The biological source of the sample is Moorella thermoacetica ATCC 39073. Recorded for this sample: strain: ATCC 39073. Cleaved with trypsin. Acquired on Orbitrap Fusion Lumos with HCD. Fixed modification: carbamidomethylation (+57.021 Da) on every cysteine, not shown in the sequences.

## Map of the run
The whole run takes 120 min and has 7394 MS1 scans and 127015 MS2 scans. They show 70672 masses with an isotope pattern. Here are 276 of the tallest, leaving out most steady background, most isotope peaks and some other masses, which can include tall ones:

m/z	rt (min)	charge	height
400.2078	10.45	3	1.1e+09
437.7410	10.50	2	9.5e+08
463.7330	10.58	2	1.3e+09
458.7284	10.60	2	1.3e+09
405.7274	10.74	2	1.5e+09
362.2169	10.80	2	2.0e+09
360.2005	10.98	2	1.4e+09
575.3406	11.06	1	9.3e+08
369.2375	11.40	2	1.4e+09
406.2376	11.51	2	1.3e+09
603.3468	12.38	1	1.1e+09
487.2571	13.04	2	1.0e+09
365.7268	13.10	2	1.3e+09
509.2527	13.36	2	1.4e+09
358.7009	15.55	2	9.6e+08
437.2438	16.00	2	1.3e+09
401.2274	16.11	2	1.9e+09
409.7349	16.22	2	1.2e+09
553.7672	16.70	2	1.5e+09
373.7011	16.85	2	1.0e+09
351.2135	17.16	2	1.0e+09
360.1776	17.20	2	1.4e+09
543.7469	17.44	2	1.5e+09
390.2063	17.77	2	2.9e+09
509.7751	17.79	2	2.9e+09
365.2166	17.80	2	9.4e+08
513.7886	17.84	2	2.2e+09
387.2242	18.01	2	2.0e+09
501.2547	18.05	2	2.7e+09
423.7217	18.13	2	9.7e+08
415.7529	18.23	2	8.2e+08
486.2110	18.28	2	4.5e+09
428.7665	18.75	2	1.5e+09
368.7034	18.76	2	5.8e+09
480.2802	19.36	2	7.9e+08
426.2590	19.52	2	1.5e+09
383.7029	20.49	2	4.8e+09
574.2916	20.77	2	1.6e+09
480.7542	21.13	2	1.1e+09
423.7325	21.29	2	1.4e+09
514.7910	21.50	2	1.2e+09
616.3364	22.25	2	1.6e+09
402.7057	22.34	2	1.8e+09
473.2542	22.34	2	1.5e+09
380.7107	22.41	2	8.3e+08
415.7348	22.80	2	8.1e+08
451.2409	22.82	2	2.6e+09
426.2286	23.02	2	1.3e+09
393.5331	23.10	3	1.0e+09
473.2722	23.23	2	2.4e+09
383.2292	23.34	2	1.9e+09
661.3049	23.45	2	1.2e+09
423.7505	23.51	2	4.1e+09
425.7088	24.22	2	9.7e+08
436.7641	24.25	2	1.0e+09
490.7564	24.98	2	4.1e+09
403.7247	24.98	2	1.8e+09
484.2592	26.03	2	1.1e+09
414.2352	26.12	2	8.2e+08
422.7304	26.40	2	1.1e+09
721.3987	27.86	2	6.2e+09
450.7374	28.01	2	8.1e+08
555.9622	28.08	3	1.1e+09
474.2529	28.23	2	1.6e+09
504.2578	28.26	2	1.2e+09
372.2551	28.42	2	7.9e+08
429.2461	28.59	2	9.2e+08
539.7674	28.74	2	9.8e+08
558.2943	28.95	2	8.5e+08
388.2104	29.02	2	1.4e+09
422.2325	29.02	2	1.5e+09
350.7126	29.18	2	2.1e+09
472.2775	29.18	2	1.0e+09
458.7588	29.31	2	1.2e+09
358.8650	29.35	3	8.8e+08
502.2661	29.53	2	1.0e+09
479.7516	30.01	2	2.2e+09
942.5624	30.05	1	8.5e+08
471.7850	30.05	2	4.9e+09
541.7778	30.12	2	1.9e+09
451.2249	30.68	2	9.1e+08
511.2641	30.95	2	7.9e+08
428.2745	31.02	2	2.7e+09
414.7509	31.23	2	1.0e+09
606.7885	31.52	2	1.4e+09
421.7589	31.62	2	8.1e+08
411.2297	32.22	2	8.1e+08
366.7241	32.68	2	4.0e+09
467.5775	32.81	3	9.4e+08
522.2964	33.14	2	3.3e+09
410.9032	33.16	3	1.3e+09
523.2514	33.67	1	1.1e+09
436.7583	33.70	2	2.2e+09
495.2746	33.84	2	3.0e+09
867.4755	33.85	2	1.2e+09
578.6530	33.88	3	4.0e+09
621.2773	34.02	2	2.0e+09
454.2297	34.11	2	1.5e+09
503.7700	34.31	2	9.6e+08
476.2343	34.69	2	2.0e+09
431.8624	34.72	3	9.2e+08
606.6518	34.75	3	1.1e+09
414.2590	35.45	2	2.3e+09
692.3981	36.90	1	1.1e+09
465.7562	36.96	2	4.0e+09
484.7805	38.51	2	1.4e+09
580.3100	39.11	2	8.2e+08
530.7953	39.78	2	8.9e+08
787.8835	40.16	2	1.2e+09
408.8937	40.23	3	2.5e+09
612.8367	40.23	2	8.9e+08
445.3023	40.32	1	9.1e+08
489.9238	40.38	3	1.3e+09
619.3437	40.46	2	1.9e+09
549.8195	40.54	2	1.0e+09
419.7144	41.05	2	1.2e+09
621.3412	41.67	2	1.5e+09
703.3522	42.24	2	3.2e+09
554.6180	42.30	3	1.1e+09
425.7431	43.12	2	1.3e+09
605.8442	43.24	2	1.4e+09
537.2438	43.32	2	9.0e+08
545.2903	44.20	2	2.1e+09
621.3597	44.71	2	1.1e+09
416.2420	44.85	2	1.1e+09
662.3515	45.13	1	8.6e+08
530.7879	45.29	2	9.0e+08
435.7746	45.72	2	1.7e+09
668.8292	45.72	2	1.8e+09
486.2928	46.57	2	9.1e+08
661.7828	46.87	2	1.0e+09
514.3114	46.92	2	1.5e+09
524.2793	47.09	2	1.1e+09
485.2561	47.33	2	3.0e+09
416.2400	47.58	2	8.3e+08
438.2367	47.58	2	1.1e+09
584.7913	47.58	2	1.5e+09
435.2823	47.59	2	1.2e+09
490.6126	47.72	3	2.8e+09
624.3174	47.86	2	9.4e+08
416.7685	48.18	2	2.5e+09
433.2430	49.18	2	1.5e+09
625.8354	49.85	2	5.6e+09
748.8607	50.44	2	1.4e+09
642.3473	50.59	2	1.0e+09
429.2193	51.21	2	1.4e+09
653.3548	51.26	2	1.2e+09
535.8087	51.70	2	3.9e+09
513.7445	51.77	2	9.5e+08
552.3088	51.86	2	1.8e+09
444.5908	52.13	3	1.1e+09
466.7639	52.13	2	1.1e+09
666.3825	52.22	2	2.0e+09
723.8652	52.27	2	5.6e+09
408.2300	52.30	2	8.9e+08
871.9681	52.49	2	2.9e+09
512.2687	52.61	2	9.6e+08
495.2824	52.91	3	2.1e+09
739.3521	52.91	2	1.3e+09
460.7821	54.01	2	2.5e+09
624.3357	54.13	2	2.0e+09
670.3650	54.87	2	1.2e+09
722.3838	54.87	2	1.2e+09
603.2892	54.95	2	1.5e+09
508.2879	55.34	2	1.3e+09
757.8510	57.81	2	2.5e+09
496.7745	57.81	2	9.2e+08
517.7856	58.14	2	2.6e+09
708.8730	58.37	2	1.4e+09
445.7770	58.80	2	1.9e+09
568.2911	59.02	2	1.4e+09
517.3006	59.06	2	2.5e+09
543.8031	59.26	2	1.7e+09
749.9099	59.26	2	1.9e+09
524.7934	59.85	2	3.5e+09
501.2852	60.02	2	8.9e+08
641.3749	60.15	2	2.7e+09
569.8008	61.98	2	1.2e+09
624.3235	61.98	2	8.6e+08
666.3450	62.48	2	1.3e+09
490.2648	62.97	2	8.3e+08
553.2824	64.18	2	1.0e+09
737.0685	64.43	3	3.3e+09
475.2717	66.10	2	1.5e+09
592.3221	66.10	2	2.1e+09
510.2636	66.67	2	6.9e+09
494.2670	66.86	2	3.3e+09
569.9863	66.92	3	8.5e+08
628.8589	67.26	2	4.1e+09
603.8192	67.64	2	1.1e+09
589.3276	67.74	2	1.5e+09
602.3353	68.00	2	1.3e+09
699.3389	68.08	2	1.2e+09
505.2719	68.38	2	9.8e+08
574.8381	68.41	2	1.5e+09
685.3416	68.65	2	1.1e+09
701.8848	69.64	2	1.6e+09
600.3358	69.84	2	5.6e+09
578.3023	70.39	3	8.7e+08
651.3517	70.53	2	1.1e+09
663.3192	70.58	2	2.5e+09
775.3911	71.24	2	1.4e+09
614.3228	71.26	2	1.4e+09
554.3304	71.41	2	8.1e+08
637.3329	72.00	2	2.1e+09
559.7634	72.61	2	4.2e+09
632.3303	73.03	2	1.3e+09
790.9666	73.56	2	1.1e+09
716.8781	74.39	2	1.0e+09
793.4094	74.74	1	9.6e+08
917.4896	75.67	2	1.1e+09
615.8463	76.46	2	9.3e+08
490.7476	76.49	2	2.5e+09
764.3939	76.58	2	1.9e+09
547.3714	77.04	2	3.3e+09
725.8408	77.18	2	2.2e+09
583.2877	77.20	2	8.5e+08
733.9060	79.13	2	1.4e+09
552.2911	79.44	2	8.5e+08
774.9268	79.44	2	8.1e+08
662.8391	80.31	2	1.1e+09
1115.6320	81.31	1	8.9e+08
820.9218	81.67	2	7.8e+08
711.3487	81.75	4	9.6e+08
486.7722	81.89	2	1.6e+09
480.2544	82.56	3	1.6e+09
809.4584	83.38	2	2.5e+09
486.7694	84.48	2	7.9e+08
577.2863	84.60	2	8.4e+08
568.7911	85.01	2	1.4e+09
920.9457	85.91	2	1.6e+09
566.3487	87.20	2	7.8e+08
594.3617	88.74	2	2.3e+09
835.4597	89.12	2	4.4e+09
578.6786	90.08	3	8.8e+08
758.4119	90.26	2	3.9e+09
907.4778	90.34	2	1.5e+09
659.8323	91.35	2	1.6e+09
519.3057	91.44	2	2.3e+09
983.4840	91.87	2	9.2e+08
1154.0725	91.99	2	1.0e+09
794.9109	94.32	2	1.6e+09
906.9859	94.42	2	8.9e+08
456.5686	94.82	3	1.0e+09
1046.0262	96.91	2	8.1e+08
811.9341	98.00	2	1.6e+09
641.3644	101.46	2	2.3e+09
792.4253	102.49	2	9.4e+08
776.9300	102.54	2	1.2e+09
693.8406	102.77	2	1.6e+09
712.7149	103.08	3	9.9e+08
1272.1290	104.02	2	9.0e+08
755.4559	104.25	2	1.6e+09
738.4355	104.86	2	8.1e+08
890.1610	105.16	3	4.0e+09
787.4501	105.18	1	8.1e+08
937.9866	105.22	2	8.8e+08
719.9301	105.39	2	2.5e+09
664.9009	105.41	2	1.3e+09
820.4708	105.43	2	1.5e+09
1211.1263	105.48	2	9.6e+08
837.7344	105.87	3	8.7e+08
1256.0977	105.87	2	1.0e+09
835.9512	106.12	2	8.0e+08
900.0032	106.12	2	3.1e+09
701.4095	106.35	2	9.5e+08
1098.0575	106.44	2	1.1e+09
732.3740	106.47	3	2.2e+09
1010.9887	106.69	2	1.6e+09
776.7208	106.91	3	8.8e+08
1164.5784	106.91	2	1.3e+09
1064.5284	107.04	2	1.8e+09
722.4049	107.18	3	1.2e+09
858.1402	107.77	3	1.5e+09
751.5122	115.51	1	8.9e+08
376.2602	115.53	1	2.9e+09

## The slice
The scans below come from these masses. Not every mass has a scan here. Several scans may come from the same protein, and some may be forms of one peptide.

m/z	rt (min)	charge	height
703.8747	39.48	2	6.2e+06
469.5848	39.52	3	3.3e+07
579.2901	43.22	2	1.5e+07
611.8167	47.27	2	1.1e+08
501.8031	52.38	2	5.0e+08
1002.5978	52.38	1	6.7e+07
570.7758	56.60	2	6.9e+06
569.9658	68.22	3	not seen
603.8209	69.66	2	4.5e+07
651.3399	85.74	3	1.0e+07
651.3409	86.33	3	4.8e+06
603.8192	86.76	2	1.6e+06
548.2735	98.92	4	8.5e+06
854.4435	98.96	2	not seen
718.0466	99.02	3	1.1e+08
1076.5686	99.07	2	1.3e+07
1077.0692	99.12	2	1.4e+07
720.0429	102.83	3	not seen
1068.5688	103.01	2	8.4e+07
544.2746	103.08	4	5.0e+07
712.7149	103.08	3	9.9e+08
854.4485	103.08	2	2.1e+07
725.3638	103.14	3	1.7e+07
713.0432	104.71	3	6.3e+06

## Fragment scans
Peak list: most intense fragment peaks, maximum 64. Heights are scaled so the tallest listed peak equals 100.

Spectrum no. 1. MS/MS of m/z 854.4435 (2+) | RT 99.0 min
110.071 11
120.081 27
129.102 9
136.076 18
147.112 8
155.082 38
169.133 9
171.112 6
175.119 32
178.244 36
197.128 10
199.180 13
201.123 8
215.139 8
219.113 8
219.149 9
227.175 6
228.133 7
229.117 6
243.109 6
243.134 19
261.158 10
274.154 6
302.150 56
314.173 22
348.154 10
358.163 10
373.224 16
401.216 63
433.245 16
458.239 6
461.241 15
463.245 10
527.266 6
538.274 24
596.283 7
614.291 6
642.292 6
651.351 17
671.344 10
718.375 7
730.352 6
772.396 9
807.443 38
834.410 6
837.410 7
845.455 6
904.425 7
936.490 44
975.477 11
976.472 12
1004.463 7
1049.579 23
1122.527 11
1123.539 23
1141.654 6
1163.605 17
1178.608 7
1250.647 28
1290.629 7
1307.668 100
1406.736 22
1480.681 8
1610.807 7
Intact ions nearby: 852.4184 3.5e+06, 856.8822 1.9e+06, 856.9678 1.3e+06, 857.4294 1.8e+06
Peak labels:
y1 +R 175.119
y4 +HPE 538.274
y5 +L 651.351
y7 +GV 807.443
y8 +E 936.490
y9 +I 1049.579
y10 +N 1163.605
y11 +S 1250.647
y13 +VG 1406.736
y15 +GF 1610.807
b2 +PG 155.082
b3 +F 302.150
b4 +V 401.216
b5 +G 458.239
b8 +SNI 772.396
b13 1307.668
b6-H2O 527.266
b7-NH3 642.292
b13-NH3 1290.629
a3 274.154
a4 373.224
IE-CO internal 215.139
NI internal 228.133
IE internal 243.134
imm H 110.071
imm F 120.081
Possible identities: {"PGFVGSNIEGVLHPER": "very high"}
From: Glutamate synthase (NADPH) GltB2 subunit (Moth_1179, Q2RJ96)

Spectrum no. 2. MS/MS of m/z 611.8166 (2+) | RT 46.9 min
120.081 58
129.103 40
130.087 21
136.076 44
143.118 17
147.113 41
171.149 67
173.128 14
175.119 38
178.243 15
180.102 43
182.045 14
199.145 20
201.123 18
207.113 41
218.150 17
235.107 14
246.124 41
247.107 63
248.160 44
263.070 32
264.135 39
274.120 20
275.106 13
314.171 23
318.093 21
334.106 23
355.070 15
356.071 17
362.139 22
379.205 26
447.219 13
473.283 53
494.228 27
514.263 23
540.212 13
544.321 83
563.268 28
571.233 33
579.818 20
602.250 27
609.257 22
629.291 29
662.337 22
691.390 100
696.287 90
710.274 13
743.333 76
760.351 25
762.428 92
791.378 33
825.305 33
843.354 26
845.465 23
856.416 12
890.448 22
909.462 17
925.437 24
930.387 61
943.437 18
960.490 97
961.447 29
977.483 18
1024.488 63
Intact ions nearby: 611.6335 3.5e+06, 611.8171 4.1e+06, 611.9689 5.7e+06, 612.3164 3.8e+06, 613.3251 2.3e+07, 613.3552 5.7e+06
Peak labels:
y1 +R 175.119
y5 473.283
y6 +A 544.321
y7 +F 691.390
y8 +A 762.428
y9 +M[+15.9949] 909.462
y10 +D 1024.488
b2 +VV 199.145
b3 +D 314.171
b10 977.483
y9-CH4SO 845.465
y10-CH4SO 960.490
a2 171.149
precursor-CH4SO++ 579.818
DM[+15.9949]A internal 334.106
VDM[+15.9949] internal 362.139
imm F 120.081
Possible identities: {"VVDM[+15.9949]AFAGGLAR": "very high"}
From: Glutamate synthase (NADPH) GltB2 subunit (Moth_1179, Q2RJ96)

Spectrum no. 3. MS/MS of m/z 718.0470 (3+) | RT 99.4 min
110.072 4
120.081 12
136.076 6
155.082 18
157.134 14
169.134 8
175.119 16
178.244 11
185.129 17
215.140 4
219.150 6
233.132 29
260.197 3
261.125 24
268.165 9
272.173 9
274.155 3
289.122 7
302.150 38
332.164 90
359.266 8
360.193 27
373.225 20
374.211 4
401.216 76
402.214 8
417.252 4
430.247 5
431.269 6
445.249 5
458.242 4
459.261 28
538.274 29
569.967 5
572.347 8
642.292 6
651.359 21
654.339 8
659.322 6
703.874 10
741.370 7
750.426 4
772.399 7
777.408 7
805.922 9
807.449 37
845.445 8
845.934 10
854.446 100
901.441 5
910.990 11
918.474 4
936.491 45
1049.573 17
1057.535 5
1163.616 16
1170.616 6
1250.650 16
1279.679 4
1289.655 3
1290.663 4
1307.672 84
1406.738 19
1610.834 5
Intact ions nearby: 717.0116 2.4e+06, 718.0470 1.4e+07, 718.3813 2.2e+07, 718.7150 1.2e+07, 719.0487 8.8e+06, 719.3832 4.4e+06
Relative to scan 1, this peptide measures about 444.25 Da heavier. Recurring here: that scan's y5, y7, y8, y9, y10, y11, y13 and y15.
Peak labels:
y1 +R 175.119
y3 +PE 401.216
y4 +H 538.274
y5 +L 651.359
y6 +V 750.426
y7 +G 807.449
y8 +E 936.491
y9 +I 1049.573
y10 +N 1163.616
y11 +S 1250.650
y12 +G 1307.672
y12++ 654.339
y13 +V 1406.738
y13++ 703.874
y14++ +F 777.408
y15 +G 1610.834
y15++ 805.922
y16++ +P 854.446
y17++ +I 910.990
b2 +AL 185.129
b3 +M[+15.9949] 332.164
b4 +I 445.249
y4-NH3++ 261.125
y8-H2O 918.474
y12-H2O 1289.655
y16-NH3++ 845.934
b3-CH4SO 268.165
a2 157.134
a4 417.252
PG internal 155.082
PGF internal 302.150
LM[+15.9949]I internal 374.211
PGFVG internal 458.242
imm H 110.072
imm F 120.081
y12-H2O isotope 1290.663
Possible identities: {"ALM[+15.9949]IPGFVGSNIEGVLHPER": "very high"}
From: Glutamate synthase (NADPH) GltB2 subunit (Moth_1179, Q2RJ96)

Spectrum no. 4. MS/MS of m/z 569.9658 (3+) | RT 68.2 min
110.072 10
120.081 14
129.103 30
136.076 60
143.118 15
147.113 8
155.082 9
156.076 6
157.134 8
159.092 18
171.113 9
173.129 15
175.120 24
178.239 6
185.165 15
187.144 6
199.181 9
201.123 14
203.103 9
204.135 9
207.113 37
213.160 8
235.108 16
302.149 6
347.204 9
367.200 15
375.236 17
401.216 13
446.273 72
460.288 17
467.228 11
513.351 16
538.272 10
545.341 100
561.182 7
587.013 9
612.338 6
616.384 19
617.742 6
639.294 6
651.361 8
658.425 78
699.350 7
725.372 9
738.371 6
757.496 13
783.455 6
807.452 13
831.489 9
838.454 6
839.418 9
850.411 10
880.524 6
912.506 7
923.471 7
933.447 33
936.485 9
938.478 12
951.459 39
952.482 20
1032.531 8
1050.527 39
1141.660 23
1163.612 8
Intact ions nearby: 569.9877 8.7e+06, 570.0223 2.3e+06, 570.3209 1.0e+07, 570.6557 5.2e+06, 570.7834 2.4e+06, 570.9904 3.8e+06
The same neutral mass as scan 1, in a different charge state, but 31 min earlier. Shared peaks include that scan's b3, b4, y1, y4, y5, y7, y8 and y10.
Peak labels:
y1 +R 175.120
y4 +HPE 538.272
y5 +L 651.361
y7 +GV 807.452
y8 +E 936.485
y10 +NI 1163.612
b2 +PG 155.082
b3 +F 302.149
b4 +V 401.216
y6-NH3++ 367.200
y9-NH3 1032.531
imm H 110.072
imm F 120.081
Possible identities: {"PGFVGSNIEGVLHPER": "high"}
From: Glutamate synthase (NADPH) GltB2 subunit (Moth_1179, Q2RJ96)

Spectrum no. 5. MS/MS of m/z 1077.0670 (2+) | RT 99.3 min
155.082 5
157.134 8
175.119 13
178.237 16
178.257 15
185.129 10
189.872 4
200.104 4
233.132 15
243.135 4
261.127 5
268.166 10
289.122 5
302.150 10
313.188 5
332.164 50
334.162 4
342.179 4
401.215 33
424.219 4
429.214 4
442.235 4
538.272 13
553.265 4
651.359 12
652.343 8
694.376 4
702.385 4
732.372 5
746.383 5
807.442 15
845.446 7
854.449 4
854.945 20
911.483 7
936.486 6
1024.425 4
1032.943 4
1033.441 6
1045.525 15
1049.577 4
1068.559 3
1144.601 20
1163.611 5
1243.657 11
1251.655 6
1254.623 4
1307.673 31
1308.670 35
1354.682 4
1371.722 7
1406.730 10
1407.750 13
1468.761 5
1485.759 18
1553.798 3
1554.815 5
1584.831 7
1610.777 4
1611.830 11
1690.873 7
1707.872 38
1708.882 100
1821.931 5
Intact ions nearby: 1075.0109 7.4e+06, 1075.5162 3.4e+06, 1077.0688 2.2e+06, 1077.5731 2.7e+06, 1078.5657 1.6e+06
Peak labels:
y1 +R 175.119
y3 +PE 401.215
y4 +H 538.272
y5 +L 651.359
y7 +GV 807.442
y8 +E 936.486
y9 +I 1049.577
y10 +N 1163.611
y12 +GS 1307.673
y13 +V 1406.730
y14 +F 1553.798
y16 +PG 1707.872
y16++ 854.449
b2 +AL 185.129
b3 +M[+15.9949] 332.164
b7 746.383
b8 +V 845.446
y16-NH3 1690.873
b3-CH4SO 268.166
a2 157.134
PGF internal 302.150
y16++ isotope 854.945
y12 isotope 1308.670
y16 isotope 1708.882
Possible identities: {"ALM[+15.9949]IPGFVGSNIEGVLHPER picked at isotope +1": "very high"}
From: Glutamate synthase (NADPH) GltB2 subunit (Moth_1179, Q2RJ96)

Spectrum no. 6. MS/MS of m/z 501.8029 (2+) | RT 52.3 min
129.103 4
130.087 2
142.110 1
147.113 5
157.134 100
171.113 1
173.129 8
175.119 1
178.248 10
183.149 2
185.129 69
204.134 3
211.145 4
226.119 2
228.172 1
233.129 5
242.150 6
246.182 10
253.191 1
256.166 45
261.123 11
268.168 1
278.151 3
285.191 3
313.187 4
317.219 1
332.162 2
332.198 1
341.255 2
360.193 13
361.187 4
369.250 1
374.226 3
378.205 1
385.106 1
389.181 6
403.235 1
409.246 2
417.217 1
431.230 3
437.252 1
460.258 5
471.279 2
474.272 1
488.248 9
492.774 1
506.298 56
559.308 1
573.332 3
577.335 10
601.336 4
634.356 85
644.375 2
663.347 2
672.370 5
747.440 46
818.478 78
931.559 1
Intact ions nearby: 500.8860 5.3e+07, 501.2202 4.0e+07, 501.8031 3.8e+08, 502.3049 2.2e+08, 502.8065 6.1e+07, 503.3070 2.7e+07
Peak labels:
y1 +K 147.113
y2 +V 246.182
y3 +Y 409.246
y4 +P 506.298
y5 +A 577.335
y6 +G 634.356
y7 +L 747.440
y7++ 374.226
y8 +A 818.478
y9 +L 931.559
b2 +AL 185.129
b3 +A 256.166
b4 +L 369.250
y1-H2O 129.103
y1-NH3 130.087
a2 157.134
a3 228.172
a4 341.255
LG internal 171.113
GAP internal 226.119
PY-CO internal 233.129
ALG internal 242.150
PY internal 261.123
ALGA internal 313.187
APY internal 332.162
PYV internal 360.193
GAPY internal 389.181
APYV internal 431.230
Possible identities: {"ALALGAPYVK": "very high"}
From: Glutamate synthase (NADPH) GltB2 subunit (Moth_1179, Q2RJ96)

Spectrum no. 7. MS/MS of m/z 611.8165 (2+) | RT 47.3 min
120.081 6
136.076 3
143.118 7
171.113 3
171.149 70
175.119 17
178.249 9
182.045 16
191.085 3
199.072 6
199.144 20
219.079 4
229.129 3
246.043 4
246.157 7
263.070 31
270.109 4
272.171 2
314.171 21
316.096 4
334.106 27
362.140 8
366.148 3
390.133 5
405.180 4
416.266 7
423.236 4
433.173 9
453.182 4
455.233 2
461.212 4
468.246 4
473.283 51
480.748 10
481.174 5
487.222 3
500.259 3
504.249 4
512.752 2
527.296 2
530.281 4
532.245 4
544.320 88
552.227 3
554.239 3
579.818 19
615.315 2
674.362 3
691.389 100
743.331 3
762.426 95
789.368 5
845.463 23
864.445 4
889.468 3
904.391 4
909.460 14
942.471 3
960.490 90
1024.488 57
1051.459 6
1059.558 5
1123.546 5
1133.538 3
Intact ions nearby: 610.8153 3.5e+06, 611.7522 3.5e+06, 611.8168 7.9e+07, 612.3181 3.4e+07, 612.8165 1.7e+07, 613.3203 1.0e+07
Same precursor as scan 2 and at about the same time. The peaks in common include that scan's b3, y1, y5, y6, y7, y8, y9 and y10.
Peak labels:
y1 +R 175.119
y2 +A 246.157
y4 +GL 416.266
y5 +G 473.283
y6 +A 544.320
y7 +F 691.389
y8 +A 762.426
y9 +M[+15.9949] 909.460
y9++ 455.233
y10 +D 1024.488
y10++ 512.752
b2 +VV 199.144
b3 +D 314.171
b4 +M[+15.9949] 461.212
b5 +A 532.245
y2-NH3 229.129
y6-NH3 527.296
y7-NH3 674.362
y9-CH4SO 845.463
y9-CH4SO++ 423.236
y10-CH4SO 960.490
y10-CH4SO++ 480.748
y11-CH4SO 1059.558
b5-CH4SO 468.246
b6-CH4SO 615.315
b8-H2O 789.368
a2 171.149
a5 504.249
precursor-CH4SO++ 579.818
GL-CO internal 143.118
GL internal 171.113
M[+15.9949]A-CO internal 191.085
M[+15.9949]A internal 219.079
DM[+15.9949] internal 263.070
DM[+15.9949]A internal 334.106
VDM[+15.9949] internal 362.140
M[+15.9949]AF internal 366.148
VDM[+15.9949]A internal 433.173
DM[+15.9949]AF internal 481.174
imm F 120.081
Possible identities: {"VVDM[+15.9949]AFAGGLAR": "very high"}
From: Glutamate synthase (NADPH) GltB2 subunit (Moth_1179, Q2RJ96)

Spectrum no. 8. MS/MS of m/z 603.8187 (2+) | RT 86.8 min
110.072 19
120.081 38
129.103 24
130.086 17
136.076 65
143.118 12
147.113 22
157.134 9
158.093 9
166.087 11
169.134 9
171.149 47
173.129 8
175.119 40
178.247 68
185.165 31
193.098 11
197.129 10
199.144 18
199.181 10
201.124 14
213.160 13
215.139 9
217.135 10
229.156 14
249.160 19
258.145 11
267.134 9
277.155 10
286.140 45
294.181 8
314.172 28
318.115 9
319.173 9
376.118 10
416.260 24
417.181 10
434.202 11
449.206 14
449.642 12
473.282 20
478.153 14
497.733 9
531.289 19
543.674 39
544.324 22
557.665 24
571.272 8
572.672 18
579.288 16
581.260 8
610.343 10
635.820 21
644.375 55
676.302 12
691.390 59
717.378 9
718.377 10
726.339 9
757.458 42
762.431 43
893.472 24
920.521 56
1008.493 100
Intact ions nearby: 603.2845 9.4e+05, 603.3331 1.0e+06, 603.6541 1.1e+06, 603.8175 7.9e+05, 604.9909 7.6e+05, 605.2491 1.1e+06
Compared with scan 7, the neutral mass is about 16.00 Da lighter. Recurring here: scan 7's b2, b3, y1, y4, y5, y6, y7 and y8. Shifted by that mass: that scan's y9 to 893.472, y10 to 1008.493.
Peak labels:
y1 +R 175.119
y4 +GLA 416.260
y5 +G 473.282
y6 +A 544.324
y7 +F 691.390
y8 +A 762.431
y9 +M 893.472
y10 +D 1008.493
b2 +VV 199.144
b3 +D 314.172
y1-NH3 158.093
a2 171.149
DMA internal 318.115
VDMA internal 417.181
imm F 120.081
Possible identities: {"VVDMAFAGGLAR": "very high"}
From: Glutamate synthase (NADPH) GltB2 subunit (Moth_1179, Q2RJ96)

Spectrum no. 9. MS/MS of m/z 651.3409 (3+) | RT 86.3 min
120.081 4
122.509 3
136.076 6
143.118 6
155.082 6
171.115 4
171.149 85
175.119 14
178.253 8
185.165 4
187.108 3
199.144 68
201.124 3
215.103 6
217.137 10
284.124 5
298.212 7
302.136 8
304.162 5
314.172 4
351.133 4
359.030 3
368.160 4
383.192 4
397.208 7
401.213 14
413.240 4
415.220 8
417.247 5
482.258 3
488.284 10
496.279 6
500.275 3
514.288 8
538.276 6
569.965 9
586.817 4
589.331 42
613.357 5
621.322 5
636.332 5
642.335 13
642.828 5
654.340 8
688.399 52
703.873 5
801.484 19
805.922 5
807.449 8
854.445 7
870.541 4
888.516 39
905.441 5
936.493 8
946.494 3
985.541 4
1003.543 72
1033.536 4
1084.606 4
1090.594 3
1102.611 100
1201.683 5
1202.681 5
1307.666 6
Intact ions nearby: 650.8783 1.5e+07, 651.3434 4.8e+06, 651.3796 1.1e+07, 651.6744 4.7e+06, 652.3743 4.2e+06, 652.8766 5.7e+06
Relative to scan 4, this peptide measures about 244.13 Da heavier. The peaks in common include that scan's y1, y4, y7 and y8.
Peak labels:
y1 +R 175.119
y2 +E 304.162
y3 +P 401.213
y4 +H 538.276
y7 +GVL 807.449
y8 +E 936.493
y12 1307.666
y12++ 654.340
y13++ +V 703.873
y15++ +GF 805.922
y16++ +P 854.445
y16+++ 569.965
a2 217.137
imm F 120.081
Possible identities: {"MIPGFVGSNIEGVLHPER": "high"}
From: Glutamate synthase (NADPH) GltB2 subunit (Moth_1179, Q2RJ96)

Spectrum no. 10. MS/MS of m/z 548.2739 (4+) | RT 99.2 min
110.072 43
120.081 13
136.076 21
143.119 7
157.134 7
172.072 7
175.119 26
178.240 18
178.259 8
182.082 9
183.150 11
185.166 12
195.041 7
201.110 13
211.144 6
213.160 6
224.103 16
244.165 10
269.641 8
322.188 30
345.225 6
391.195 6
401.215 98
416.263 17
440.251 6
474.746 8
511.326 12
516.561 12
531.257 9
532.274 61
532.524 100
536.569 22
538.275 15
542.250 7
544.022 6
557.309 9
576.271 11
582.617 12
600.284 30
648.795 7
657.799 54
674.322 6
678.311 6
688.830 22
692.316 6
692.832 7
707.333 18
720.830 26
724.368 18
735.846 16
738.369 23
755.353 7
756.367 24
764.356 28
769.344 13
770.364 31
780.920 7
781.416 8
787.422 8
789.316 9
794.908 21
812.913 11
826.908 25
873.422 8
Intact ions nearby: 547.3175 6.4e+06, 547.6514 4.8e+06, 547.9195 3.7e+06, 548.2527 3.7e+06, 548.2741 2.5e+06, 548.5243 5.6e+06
Peak labels: no assignments
Possible identities: unassigned

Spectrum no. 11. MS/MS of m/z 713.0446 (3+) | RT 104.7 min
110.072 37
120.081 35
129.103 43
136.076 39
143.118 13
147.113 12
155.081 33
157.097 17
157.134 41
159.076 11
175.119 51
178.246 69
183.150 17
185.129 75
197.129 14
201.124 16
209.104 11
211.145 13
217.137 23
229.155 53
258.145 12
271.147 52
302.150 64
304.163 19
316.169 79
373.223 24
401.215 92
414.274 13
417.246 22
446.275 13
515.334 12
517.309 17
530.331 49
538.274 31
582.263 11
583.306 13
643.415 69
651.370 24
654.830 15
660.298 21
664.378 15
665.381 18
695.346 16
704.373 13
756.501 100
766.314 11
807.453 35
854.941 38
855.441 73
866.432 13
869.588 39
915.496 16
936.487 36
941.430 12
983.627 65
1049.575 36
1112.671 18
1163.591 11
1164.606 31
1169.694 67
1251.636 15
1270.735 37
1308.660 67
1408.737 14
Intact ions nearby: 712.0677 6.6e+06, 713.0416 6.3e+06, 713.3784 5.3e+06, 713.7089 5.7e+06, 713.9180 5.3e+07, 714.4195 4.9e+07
Against scan 3, the neutral mass is about 15.01 Da lighter. The peaks in common include scan 3's b2, y1, y3, y4, y7, y8 and y9.
Peak labels:
y1 +R 175.119
y2 +E 304.163
y3 +P 401.215
y4 +H 538.274
y7 +GVL 807.453
y8 +E 936.487
y9 +I 1049.575
y10 +N[+0.9840] 1164.606
y11 +S 1251.636
y12 +G 1308.660
y12++ 654.830
y13++ +V 704.373
y16++ +PGF 854.941
b2 +AL 185.129
b3 +M 316.169
a2 157.134
PGF internal 302.150
imm H 110.072
imm F 120.081
y16++ isotope 855.441
Possible identities: {"ALMIPGFVGSN[+0.9840]IEGVLHPER": "very high"}
From: Glutamate synthase (NADPH) GltB2 subunit (Moth_1179, Q2RJ96)

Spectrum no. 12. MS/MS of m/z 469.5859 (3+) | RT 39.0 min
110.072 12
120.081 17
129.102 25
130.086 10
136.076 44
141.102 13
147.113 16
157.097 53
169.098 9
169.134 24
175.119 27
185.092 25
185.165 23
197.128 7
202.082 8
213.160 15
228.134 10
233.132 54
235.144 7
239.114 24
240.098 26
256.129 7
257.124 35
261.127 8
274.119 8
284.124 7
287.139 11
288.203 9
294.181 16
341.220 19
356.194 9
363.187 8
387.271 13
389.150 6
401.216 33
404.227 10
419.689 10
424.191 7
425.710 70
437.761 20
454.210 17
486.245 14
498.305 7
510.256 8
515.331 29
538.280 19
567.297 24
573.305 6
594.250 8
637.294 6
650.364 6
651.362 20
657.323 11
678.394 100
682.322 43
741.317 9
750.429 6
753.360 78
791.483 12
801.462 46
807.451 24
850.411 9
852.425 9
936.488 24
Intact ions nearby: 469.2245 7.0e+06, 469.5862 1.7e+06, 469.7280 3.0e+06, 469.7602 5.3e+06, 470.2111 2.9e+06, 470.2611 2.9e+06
Compared with scan 1, this peptide measures about 301.14 Da lighter. The peaks in common include scan 1's y1, y4, y5, y7 and y8. Shifted by that mass: that scan's b5 to 157.097 (b2 here).
Peak labels:
y1 +R 175.119
y3 +PE 401.216
y4 +H 538.280
y5 +L 651.362
y6 +V 750.429
y7 +G 807.451
y7++ 404.227
y8 +E 936.488
b2 +VG 157.097
b7 657.323
y2-NH3 287.139
y4-NH3++ 261.127
y10-H2O++ 573.305
a2 129.102
imm H 110.072
Possible identities: {"VGSNIEGVLHPER": "very high"}
From: Glutamate synthase (NADPH) GltB2 subunit (Moth_1179, Q2RJ96)

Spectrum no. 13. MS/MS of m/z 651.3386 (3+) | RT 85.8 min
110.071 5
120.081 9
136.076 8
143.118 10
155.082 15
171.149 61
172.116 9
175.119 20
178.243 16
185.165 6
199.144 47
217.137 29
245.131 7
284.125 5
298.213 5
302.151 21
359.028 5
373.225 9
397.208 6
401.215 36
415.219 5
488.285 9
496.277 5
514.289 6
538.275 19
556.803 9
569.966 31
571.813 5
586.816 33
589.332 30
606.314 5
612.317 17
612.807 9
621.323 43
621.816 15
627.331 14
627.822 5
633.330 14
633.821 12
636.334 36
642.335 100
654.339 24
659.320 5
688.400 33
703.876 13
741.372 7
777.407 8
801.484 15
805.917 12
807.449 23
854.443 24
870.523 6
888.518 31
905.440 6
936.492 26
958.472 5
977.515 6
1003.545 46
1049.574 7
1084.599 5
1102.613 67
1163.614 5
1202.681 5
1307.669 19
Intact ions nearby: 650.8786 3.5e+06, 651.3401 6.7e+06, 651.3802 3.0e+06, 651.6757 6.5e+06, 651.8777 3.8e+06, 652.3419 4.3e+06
Same precursor as scan 9 and at about the same time. The peaks in common include that scan's y7, y8, y12, y12++, y13++, y15++, y16++ and y16+++.
Peak labels:
y1 +R 175.119
y3 +PE 401.215
y4 +H 538.275
y7 +GVL 807.449
y8 +E 936.492
y9 +I 1049.574
y10 +N 1163.614
y12 +GS 1307.669
y12++ 654.339
y13++ +V 703.876
y14++ +F 777.407
y15++ +G 805.917
y16++ +P 854.443
y16+++ 569.966
b2 +MI 245.131
b6-H2O 627.331
a2 217.137
PGF internal 302.151
imm H 110.071
imm F 120.081
Possible identities: {"MIPGFVGSNIEGVLHPER": "very high"}
From: Glutamate synthase (NADPH) GltB2 subunit (Moth_1179, Q2RJ96)

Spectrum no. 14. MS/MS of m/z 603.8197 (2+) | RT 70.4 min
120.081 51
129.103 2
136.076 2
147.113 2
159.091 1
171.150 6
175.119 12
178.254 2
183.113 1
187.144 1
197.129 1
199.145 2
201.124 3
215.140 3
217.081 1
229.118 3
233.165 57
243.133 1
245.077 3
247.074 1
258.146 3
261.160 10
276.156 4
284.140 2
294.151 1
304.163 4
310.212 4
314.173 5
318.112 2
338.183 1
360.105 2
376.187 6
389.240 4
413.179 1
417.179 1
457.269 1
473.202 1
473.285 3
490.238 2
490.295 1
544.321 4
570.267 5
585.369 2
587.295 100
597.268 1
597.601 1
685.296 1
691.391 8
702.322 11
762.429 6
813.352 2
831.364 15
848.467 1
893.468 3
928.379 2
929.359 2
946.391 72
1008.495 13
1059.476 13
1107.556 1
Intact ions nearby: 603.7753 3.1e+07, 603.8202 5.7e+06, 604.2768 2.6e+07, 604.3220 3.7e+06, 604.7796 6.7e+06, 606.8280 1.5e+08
Same precursor as scan 8, but 16 min earlier. The peaks in common include that scan's b3, y1, y5, y6, y7, y8, y9 and y10.
Peak labels:
y1 +R 175.119
y5 473.285
y6 +A 544.321
y7 +F 691.391
y8 +A 762.429
y9 +M 893.468
y10 +D 1008.495
y11 +V 1107.556
b2 +VV 199.145
b3 +D 314.173
a2 171.150
DMA internal 318.112
VDMA internal 417.179
imm F 120.081
Possible identities: {"VVDMAFAGGLAR": "very high"}
From: Glutamate synthase (NADPH) GltB2 subunit (Moth_1179, Q2RJ96)
Further peaks fit a co-eluting peptide: FLDEDPWER (2+), giving b2 261.160, y2 304.163, b3 376.187, y3 490.238, y4 587.295, y5 702.322, y6 831.364, y7 946.391, y8 1059.476

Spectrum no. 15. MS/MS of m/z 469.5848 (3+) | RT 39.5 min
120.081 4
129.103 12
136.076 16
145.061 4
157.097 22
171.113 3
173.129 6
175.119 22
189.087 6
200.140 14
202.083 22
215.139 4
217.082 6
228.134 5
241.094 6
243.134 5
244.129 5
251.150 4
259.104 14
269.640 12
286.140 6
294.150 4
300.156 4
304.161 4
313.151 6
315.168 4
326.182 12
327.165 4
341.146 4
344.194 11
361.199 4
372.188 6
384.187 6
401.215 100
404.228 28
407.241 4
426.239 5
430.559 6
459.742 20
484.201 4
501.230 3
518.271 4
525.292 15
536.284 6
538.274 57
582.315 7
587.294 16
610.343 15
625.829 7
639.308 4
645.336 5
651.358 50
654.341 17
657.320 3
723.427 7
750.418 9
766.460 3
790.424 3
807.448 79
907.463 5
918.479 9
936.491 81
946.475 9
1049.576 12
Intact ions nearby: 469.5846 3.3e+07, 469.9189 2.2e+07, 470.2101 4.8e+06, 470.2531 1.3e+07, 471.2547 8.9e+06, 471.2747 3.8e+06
Same precursor as scan 12 and at about the same time. Shared peaks include scan 12's b7, y1, y3, y4, y5, y7, y7++ and y8.
Peak labels:
y1 +R 175.119
y2 +E 304.161
y3 +P 401.215
y4 +H 538.274
y4++ 269.640
y5 +L 651.358
y5++ 326.182
y7 +GV 807.448
y7++ 404.228
y8 +E 936.491
y9 +I 1049.576
y9++ 525.292
y10++ +N 582.315
y11++ +S 625.829
y12++ +G 654.341
b2 +VG 157.097
b3 +S 244.129
b7 657.320
y3-NH3 384.187
y7-NH3 790.424
y8-H2O 918.479
y8-H2O++ 459.742
y12-H2O++ 645.336
b4-NH3 341.146
b7-H2O 639.308
a2 129.103
GS internal 145.061
NI-CO internal 200.140
SN internal 202.083
IE-CO internal 215.139
NI internal 228.134
GSN-H2O internal 241.094
IE internal 243.134
LH internal 251.150
GSN internal 259.104
EGV internal 286.140
IEG internal 300.156
SNI internal 315.168
GSNI internal 372.188
GVLH internal 407.241
Possible identities: {"VGSNIEGVLHPER": "very high"}
From: Glutamate synthase (NADPH) GltB2 subunit (Moth_1179, Q2RJ96)

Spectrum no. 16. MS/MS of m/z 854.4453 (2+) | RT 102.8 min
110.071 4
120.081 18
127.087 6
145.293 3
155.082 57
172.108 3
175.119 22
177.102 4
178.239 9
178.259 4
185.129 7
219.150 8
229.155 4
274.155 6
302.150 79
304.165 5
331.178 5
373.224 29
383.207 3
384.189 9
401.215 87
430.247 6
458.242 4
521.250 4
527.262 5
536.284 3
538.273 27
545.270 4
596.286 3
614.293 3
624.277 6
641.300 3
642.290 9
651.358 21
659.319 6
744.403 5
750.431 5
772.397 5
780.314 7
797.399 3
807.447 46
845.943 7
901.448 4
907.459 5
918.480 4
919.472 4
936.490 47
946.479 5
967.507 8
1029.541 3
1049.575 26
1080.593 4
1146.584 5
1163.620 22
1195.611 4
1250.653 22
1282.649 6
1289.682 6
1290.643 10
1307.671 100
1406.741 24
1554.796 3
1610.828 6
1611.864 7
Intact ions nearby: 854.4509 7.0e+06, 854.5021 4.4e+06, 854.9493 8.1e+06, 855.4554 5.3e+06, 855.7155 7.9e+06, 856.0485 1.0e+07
Same neutral mass as scan 4, in a different charge state, but 35 min later. The peaks in common include scan 4's b3, b4, y1, y4, y5, y7, y8 and y10.
Peak labels:
y1 +R 175.119
y2 +E 304.165
y4 +HP 538.273
y5 +L 651.358
y6 +V 750.431
y7 +G 807.447
y8 +E 936.490
y9 +I 1049.575
y10 +N 1163.620
y11 +S 1250.653
y13 +VG 1406.741
y15 +GF 1610.828
b2 +PG 155.082
b3 +F 302.150
b4 +V 401.215
b5 +G 458.242
b6 +S 545.270
b7 +N 659.319
b8 +I 772.397
b9 +E 901.448
b13 1307.671
y3-NH3 384.189
y4-NH3 521.250
y8-H2O 918.480
y8-NH3 919.472
y10-NH3 1146.584
y15-NH3++ 797.399
b4-H2O 383.207
b6-H2O 527.262
b7-H2O 641.300
b7-NH3 642.290
b13-NH3 1290.643
a2 127.087
a3 274.155
a4 373.224
a5 430.247
a8 744.403
precursor-NH3++ 845.943
imm H 110.071
imm F 120.081
Possible identities: {"PGFVGSNIEGVLHPER": "very high"}
From: Glutamate synthase (NADPH) GltB2 subunit (Moth_1179, Q2RJ96)

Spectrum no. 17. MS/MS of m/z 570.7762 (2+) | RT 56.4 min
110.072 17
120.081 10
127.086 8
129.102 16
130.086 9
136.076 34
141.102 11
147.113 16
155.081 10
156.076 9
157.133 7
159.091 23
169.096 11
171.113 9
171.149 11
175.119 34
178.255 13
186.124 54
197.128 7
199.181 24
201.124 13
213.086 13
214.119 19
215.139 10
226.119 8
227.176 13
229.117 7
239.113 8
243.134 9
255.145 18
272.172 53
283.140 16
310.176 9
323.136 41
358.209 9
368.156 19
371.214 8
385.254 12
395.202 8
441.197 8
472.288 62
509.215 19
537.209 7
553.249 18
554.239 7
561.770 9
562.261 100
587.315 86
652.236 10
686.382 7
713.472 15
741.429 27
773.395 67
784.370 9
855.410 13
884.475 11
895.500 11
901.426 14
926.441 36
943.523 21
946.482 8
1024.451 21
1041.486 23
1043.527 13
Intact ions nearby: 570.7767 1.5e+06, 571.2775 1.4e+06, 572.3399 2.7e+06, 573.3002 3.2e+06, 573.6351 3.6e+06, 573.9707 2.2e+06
Peak labels:
y1 +R 175.119
y2 +P 272.172
y3 +L 385.254
y4 +S 472.288
y5 +D 587.315
y6 +W 773.395
b2 +VN 214.119
b4 +GN[-17.0265] 368.156
b5 +W 554.239
y2-NH3 255.145
y9-NH3 1024.451
b5-NH3 537.209
b6-NH3 652.236
a2 186.124
precursor-H2O++ 561.770
precursor-NH3++ 562.261
SL internal 201.124
imm W 159.091
Possible identities: {"VNGN[-17.0265]WDSLPR": "moderate"}
From: Glutamate synthase (NADPH) GltB2 subunit (Moth_1179, Q2RJ96), if the peptide is right

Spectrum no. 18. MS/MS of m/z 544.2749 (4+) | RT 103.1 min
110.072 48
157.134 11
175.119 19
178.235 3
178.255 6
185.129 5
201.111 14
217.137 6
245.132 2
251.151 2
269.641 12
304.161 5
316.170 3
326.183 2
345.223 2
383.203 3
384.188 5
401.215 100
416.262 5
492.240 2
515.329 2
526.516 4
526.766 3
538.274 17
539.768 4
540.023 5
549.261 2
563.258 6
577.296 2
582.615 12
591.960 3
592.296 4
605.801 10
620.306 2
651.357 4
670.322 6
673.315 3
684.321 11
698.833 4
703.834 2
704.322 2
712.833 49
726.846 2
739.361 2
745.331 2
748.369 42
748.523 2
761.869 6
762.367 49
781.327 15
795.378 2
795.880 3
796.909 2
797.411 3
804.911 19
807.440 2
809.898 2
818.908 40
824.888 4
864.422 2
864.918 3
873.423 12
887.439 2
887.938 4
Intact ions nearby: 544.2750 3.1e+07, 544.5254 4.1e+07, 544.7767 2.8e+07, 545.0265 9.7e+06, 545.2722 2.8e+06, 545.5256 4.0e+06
Against scan 3, the neutral mass is about 21.95 Da heavier. Shared peaks include that scan's b2, y1, y3, y4, y5 and y7.
Peak labels:
y1 +R 175.119
y2 +E 304.161
y3 +P 401.215
y3++ 201.111
y4 +H 538.274
y4++ 269.641
y5 +L 651.357
y5++ 326.183
y7 +GV 807.440
y12++ 673.315
y15++ +GFV 824.888
y16++ +P 873.423
y16+++ 582.615
y17+++ +I 620.306
y19++++ +LM 526.516
b2 +AL 185.129
b3 +M 316.170
b17++ 887.439
y3-H2O 383.203
y3-NH3 384.188
a2 157.134
precursor-H2O++++ 539.768
precursor-NH3++++ 540.023
LM-CO internal 217.137
LM internal 245.132
LH internal 251.151
imm H 110.072
y19++++ isotope 526.766
b17++ isotope 887.938
Possible identities: {"ALMIPGFVGSNIEGVLHPER and a calcium ion in place of two protons (+37.947 Da), position not fixed by the fragments": "high"}
From: Glutamate synthase (NADPH) GltB2 subunit (Moth_1179, Q2RJ96)

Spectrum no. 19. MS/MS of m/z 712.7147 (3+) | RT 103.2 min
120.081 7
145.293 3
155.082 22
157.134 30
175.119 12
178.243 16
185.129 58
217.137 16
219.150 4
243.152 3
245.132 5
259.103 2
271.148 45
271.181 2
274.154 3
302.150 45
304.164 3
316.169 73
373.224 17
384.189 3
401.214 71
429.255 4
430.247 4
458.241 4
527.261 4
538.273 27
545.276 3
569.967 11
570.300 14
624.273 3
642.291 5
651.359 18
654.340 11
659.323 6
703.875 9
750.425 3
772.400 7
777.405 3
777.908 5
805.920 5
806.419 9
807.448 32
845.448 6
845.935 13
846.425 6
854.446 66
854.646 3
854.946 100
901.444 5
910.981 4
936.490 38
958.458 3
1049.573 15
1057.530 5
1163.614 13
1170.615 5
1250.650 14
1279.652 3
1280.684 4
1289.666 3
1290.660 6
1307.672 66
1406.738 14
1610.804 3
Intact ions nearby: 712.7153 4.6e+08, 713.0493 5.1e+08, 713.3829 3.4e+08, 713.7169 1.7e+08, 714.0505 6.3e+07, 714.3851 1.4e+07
Compared with scan 11, the neutral mass is about 0.99 Da lighter. Recurring here: that scan's b3, y1, y2, y3, y4, y7, y8 and y9. Shifted by that mass, divided by the ion's charge: that scan's y10 to 1163.614, y11 to 1250.650, y12 to 1307.672, y12++ to 654.340, y13++ to 703.875.
Peak labels:
y1 +R 175.119
y2 +E 304.164
y3 +P 401.214
y4 +H 538.273
y5 +L 651.359
y6 +V 750.425
y7 +G 807.448
y8 +E 936.490
y9 +I 1049.573
y10 +N 1163.614
y11 +S 1250.650
y12 +G 1307.672
y12++ 654.340
y13 +V 1406.738
y13++ 703.875
y14++ +F 777.405
y15++ +G 805.920
y16++ +P 854.446
y17++ +I 910.981
b2 +AL 185.129
b3 +M 316.169
b4 +I 429.255
y3-NH3 384.189
y12-H2O 1289.666
y16-H2O++ 845.448
y16-NH3++ 845.935
a2 157.134
PG internal 155.082
LM-CO internal 217.137
LM internal 245.132
GSN internal 259.103
PGF internal 302.150
PGFVG internal 458.241
PGFVGS internal 545.276
imm F 120.081
y14++ isotope 777.908
y15++ isotope 806.419
y16++ isotope 854.946
Possible identities: {"ALMIPGFVGSNIEGVLHPER": "very high"}
From: Glutamate synthase (NADPH) GltB2 subunit (Moth_1179, Q2RJ96)

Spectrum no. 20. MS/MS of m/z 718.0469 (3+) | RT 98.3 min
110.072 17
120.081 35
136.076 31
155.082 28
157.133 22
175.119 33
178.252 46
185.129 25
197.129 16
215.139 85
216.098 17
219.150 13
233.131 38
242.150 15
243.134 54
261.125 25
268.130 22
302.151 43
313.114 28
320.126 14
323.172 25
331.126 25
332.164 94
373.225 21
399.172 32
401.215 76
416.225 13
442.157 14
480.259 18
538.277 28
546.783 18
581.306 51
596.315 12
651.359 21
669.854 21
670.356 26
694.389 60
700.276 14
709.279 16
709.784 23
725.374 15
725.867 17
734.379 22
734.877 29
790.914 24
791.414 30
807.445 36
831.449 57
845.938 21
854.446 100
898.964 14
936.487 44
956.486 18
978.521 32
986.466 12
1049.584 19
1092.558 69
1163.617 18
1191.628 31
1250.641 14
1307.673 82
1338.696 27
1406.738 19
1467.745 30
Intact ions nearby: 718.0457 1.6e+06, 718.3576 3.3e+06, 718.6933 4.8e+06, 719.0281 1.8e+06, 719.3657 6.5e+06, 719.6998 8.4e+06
The same precursor as scan 3. The peaks in common include that scan's y7, y8, y9, y10, y11, y12, y13 and y16++.
Peak labels:
y1 +R 175.119
y3 +PE 401.215
y4 +H 538.277
y5 +L 651.359
y7 +GV 807.445
y8 +E 936.487
y9 +I 1049.584
y10 +N 1163.617
y11 +S 1250.641
y12 +G 1307.673
y13 +V 1406.738
y16++ +PGF 854.446
b2 +AL 185.129
b3 +M[+15.9949] 332.164
y4-NH3++ 261.125
y16-NH3++ 845.938
a2 157.133
PGF internal 302.151
imm H 110.072
imm F 120.081
Possible identities: {"ALM[+15.9949]IPGFVGSNIEGVLHPER": "very high"}
From: Glutamate synthase (NADPH) GltB2 subunit (Moth_1179, Q2RJ96)
Further peaks fit a co-eluting peptide: LEDSQIEFVNFHLTTFGR (3+), giving b2 243.134, y4 480.259, y5 581.306, y6 694.389, y7 831.449, y8 978.521, y9 1092.558, y10 1191.628, y11 1338.696, y12 1467.745

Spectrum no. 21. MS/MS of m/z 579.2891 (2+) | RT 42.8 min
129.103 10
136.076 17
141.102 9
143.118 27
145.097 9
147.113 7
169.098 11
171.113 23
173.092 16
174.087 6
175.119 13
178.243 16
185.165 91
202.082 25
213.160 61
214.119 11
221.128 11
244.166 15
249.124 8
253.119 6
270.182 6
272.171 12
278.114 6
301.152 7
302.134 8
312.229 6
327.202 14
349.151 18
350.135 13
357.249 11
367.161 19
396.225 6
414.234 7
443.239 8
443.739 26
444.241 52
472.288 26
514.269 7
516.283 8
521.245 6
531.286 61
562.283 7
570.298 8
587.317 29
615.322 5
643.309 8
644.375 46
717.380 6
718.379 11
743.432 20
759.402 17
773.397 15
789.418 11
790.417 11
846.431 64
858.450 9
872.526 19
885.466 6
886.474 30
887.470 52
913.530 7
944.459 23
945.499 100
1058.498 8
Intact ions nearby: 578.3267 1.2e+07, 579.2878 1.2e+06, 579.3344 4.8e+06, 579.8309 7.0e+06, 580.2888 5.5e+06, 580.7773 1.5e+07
Peak labels:
y1 +R 175.119
y2 +P 272.171
y4 +SL 472.288
y5 +D 587.317
y6 +W 773.397
y8 +GN 944.459
y9 +N 1058.498
b2 +VN 214.119
y9-NH3++ 521.245
Possible identities: {"VNGNWDSLPR": "high"}
From: Glutamate synthase (NADPH) GltB2 subunit (Moth_1179, Q2RJ96)
Further peaks fit a co-eluting peptide: GLVPASESGLPK (2+), giving y1 147.113, b2 171.113, y2 244.166, b3 270.182, y3 357.249, y7 717.380, y9 885.466

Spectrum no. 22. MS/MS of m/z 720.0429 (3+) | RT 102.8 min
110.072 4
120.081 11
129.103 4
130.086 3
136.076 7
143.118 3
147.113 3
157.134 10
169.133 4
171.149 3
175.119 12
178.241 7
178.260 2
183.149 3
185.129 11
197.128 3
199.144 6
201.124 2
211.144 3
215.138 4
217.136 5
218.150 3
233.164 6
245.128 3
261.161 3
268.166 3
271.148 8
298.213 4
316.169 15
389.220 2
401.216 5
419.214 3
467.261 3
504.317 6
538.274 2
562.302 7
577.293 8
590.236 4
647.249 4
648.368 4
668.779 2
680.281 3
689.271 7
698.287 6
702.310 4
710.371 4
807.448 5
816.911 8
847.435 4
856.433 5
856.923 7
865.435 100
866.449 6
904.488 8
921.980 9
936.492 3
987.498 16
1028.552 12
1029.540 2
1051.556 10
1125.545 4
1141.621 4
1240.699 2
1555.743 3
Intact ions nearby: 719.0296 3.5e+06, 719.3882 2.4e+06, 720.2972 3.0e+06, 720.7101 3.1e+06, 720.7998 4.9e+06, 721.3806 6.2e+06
Peak labels:
y1 +R 175.119
y3 +PE 401.216
y4 +H 538.274
y7 +GVL 807.448
y15++ 816.911
y16++ +P 865.435
y17++ +I 921.980
y18++ +M 987.498
b2 +AL 185.129
b3 +M 316.169
y16-H2O++ 856.433
y16-NH3++ 856.923
a2 157.134
IP-CO internal 183.149
IP internal 211.144
IPG internal 268.166
imm H 110.072
imm F 120.081
Possible identities: {"ALMIPGFVGSNIEGVLHPER with a sodium ion in place of a proton (+21.982 Da); the site is not settled": "low"}
From: Glutamate synthase (NADPH) GltB2 subunit (Moth_1179, Q2RJ96), if the peptide is right

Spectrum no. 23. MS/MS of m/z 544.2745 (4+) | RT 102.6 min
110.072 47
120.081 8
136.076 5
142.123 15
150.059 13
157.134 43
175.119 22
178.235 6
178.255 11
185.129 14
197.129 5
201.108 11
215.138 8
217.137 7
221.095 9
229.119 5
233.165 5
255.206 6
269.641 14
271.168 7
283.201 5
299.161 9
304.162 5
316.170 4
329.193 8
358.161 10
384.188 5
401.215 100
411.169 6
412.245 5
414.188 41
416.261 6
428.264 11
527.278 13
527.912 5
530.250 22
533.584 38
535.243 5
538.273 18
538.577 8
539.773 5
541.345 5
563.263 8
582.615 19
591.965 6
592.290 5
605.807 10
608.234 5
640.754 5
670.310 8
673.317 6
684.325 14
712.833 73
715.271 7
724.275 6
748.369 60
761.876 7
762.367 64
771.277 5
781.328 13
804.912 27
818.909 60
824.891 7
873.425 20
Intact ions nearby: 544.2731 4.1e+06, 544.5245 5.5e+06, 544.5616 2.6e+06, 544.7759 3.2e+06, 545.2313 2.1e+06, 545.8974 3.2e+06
Peak labels:
y1 +R 175.119
y2 +E 304.162
y3 +P 401.215
y4 +H 538.273
y4++ 269.641
y12++ 673.317
y15++ +GFV 824.891
y16++ +P 873.425
y16+++ 582.615
b2 +AL 185.129
b3 +M 316.170
y3-NH3 384.188
a2 157.134
precursor-H2O++++ 539.773
imm H 110.072
imm F 120.081
Possible identities: {"ALMIPGFVGSNIEGVLHPER with a calcium ion in place of two protons (+37.947 Da) (unlocalised)": "low"}
From: Glutamate synthase (NADPH) GltB2 subunit (Moth_1179, Q2RJ96), if the peptide is right

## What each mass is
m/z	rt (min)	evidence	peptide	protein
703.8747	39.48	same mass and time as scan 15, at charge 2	VGSNIEGVLHPER	Glutamate synthase (NADPH) GltB2 subunit (Q2RJ96)
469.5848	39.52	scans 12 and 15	VGSNIEGVLHPER	Glutamate synthase (NADPH) GltB2 subunit (Q2RJ96)
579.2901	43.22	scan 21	VNGNWDSLPR	Glutamate synthase (NADPH) GltB2 subunit (Q2RJ96)
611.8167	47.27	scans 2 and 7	VVDM[+15.9949]AFAGGLAR	Glutamate synthase (NADPH) GltB2 subunit (Q2RJ96)
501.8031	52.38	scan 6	ALALGAPYVK	Glutamate synthase (NADPH) GltB2 subunit (Q2RJ96)
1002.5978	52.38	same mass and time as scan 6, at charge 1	ALALGAPYVK	Glutamate synthase (NADPH) GltB2 subunit (Q2RJ96)
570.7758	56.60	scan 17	VNGN[-17.0265]WDSLPR (uncertain)	Glutamate synthase (NADPH) GltB2 subunit (Q2RJ96), if the peptide is right
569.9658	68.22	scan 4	PGFVGSNIEGVLHPER	Glutamate synthase (NADPH) GltB2 subunit (Q2RJ96)
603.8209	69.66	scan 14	VVDMAFAGGLAR	Glutamate synthase (NADPH) GltB2 subunit (Q2RJ96)
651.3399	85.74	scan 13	MIPGFVGSNIEGVLHPER	Glutamate synthase (NADPH) GltB2 subunit (Q2RJ96)
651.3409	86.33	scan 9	MIPGFVGSNIEGVLHPER	Glutamate synthase (NADPH) GltB2 subunit (Q2RJ96)
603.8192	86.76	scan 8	VVDMAFAGGLAR	Glutamate synthase (NADPH) GltB2 subunit (Q2RJ96)
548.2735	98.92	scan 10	unlabelled	-
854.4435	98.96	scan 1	PGFVGSNIEGVLHPER	Glutamate synthase (NADPH) GltB2 subunit (Q2RJ96)
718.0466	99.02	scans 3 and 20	ALM[+15.9949]IPGFVGSNIEGVLHPER	Glutamate synthase (NADPH) GltB2 subunit (Q2RJ96)
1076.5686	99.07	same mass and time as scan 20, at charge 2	ALM[+15.9949]IPGFVGSNIEGVLHPER	Glutamate synthase (NADPH) GltB2 subunit (Q2RJ96)
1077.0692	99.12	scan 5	ALM[+15.9949]IPGFVGSNIEGVLHPER picked at isotope +1	Glutamate synthase (NADPH) GltB2 subunit (Q2RJ96)
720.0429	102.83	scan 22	ALMIPGFVGSNIEGVLHPER plus a sodium ion in place of a proton (+21.982 Da), site not determined (only a guess)	Glutamate synthase (NADPH) GltB2 subunit (Q2RJ96), if the peptide is right
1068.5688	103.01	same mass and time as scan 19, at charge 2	ALMIPGFVGSNIEGVLHPER	Glutamate synthase (NADPH) GltB2 subunit (Q2RJ96)
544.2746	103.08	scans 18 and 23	ALMIPGFVGSNIEGVLHPER, carrying a calcium ion in place of two protons (+37.947 Da) at an undetermined site	Glutamate synthase (NADPH) GltB2 subunit (Q2RJ96)
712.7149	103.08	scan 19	ALMIPGFVGSNIEGVLHPER	Glutamate synthase (NADPH) GltB2 subunit (Q2RJ96)
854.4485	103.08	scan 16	PGFVGSNIEGVLHPER	Glutamate synthase (NADPH) GltB2 subunit (Q2RJ96)
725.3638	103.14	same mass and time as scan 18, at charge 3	ALMIPGFVGSNIEGVLHPER, carrying a calcium ion in place of two protons (+37.947 Da) at an undetermined site	Glutamate synthase (NADPH) GltB2 subunit (Q2RJ96)
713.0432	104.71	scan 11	ALMIPGFVGSN[+0.9840]IEGVLHPER	Glutamate synthase (NADPH) GltB2 subunit (Q2RJ96)

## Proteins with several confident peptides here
- Scans 1, 2, 3, 4, 5, 6, 7, 8, 9, 11, 12, 13, 14, 15, 16, 18, 19, 20 and 21: 7 peptides of Glutamate synthase (NADPH) GltB2 subunit (Moth_1179, Q2RJ96). These scans cover residues 381-392, 399-408, 415-434 and 438-447 of its 546 residues. Scans 17, 22 and 23 may belong here too.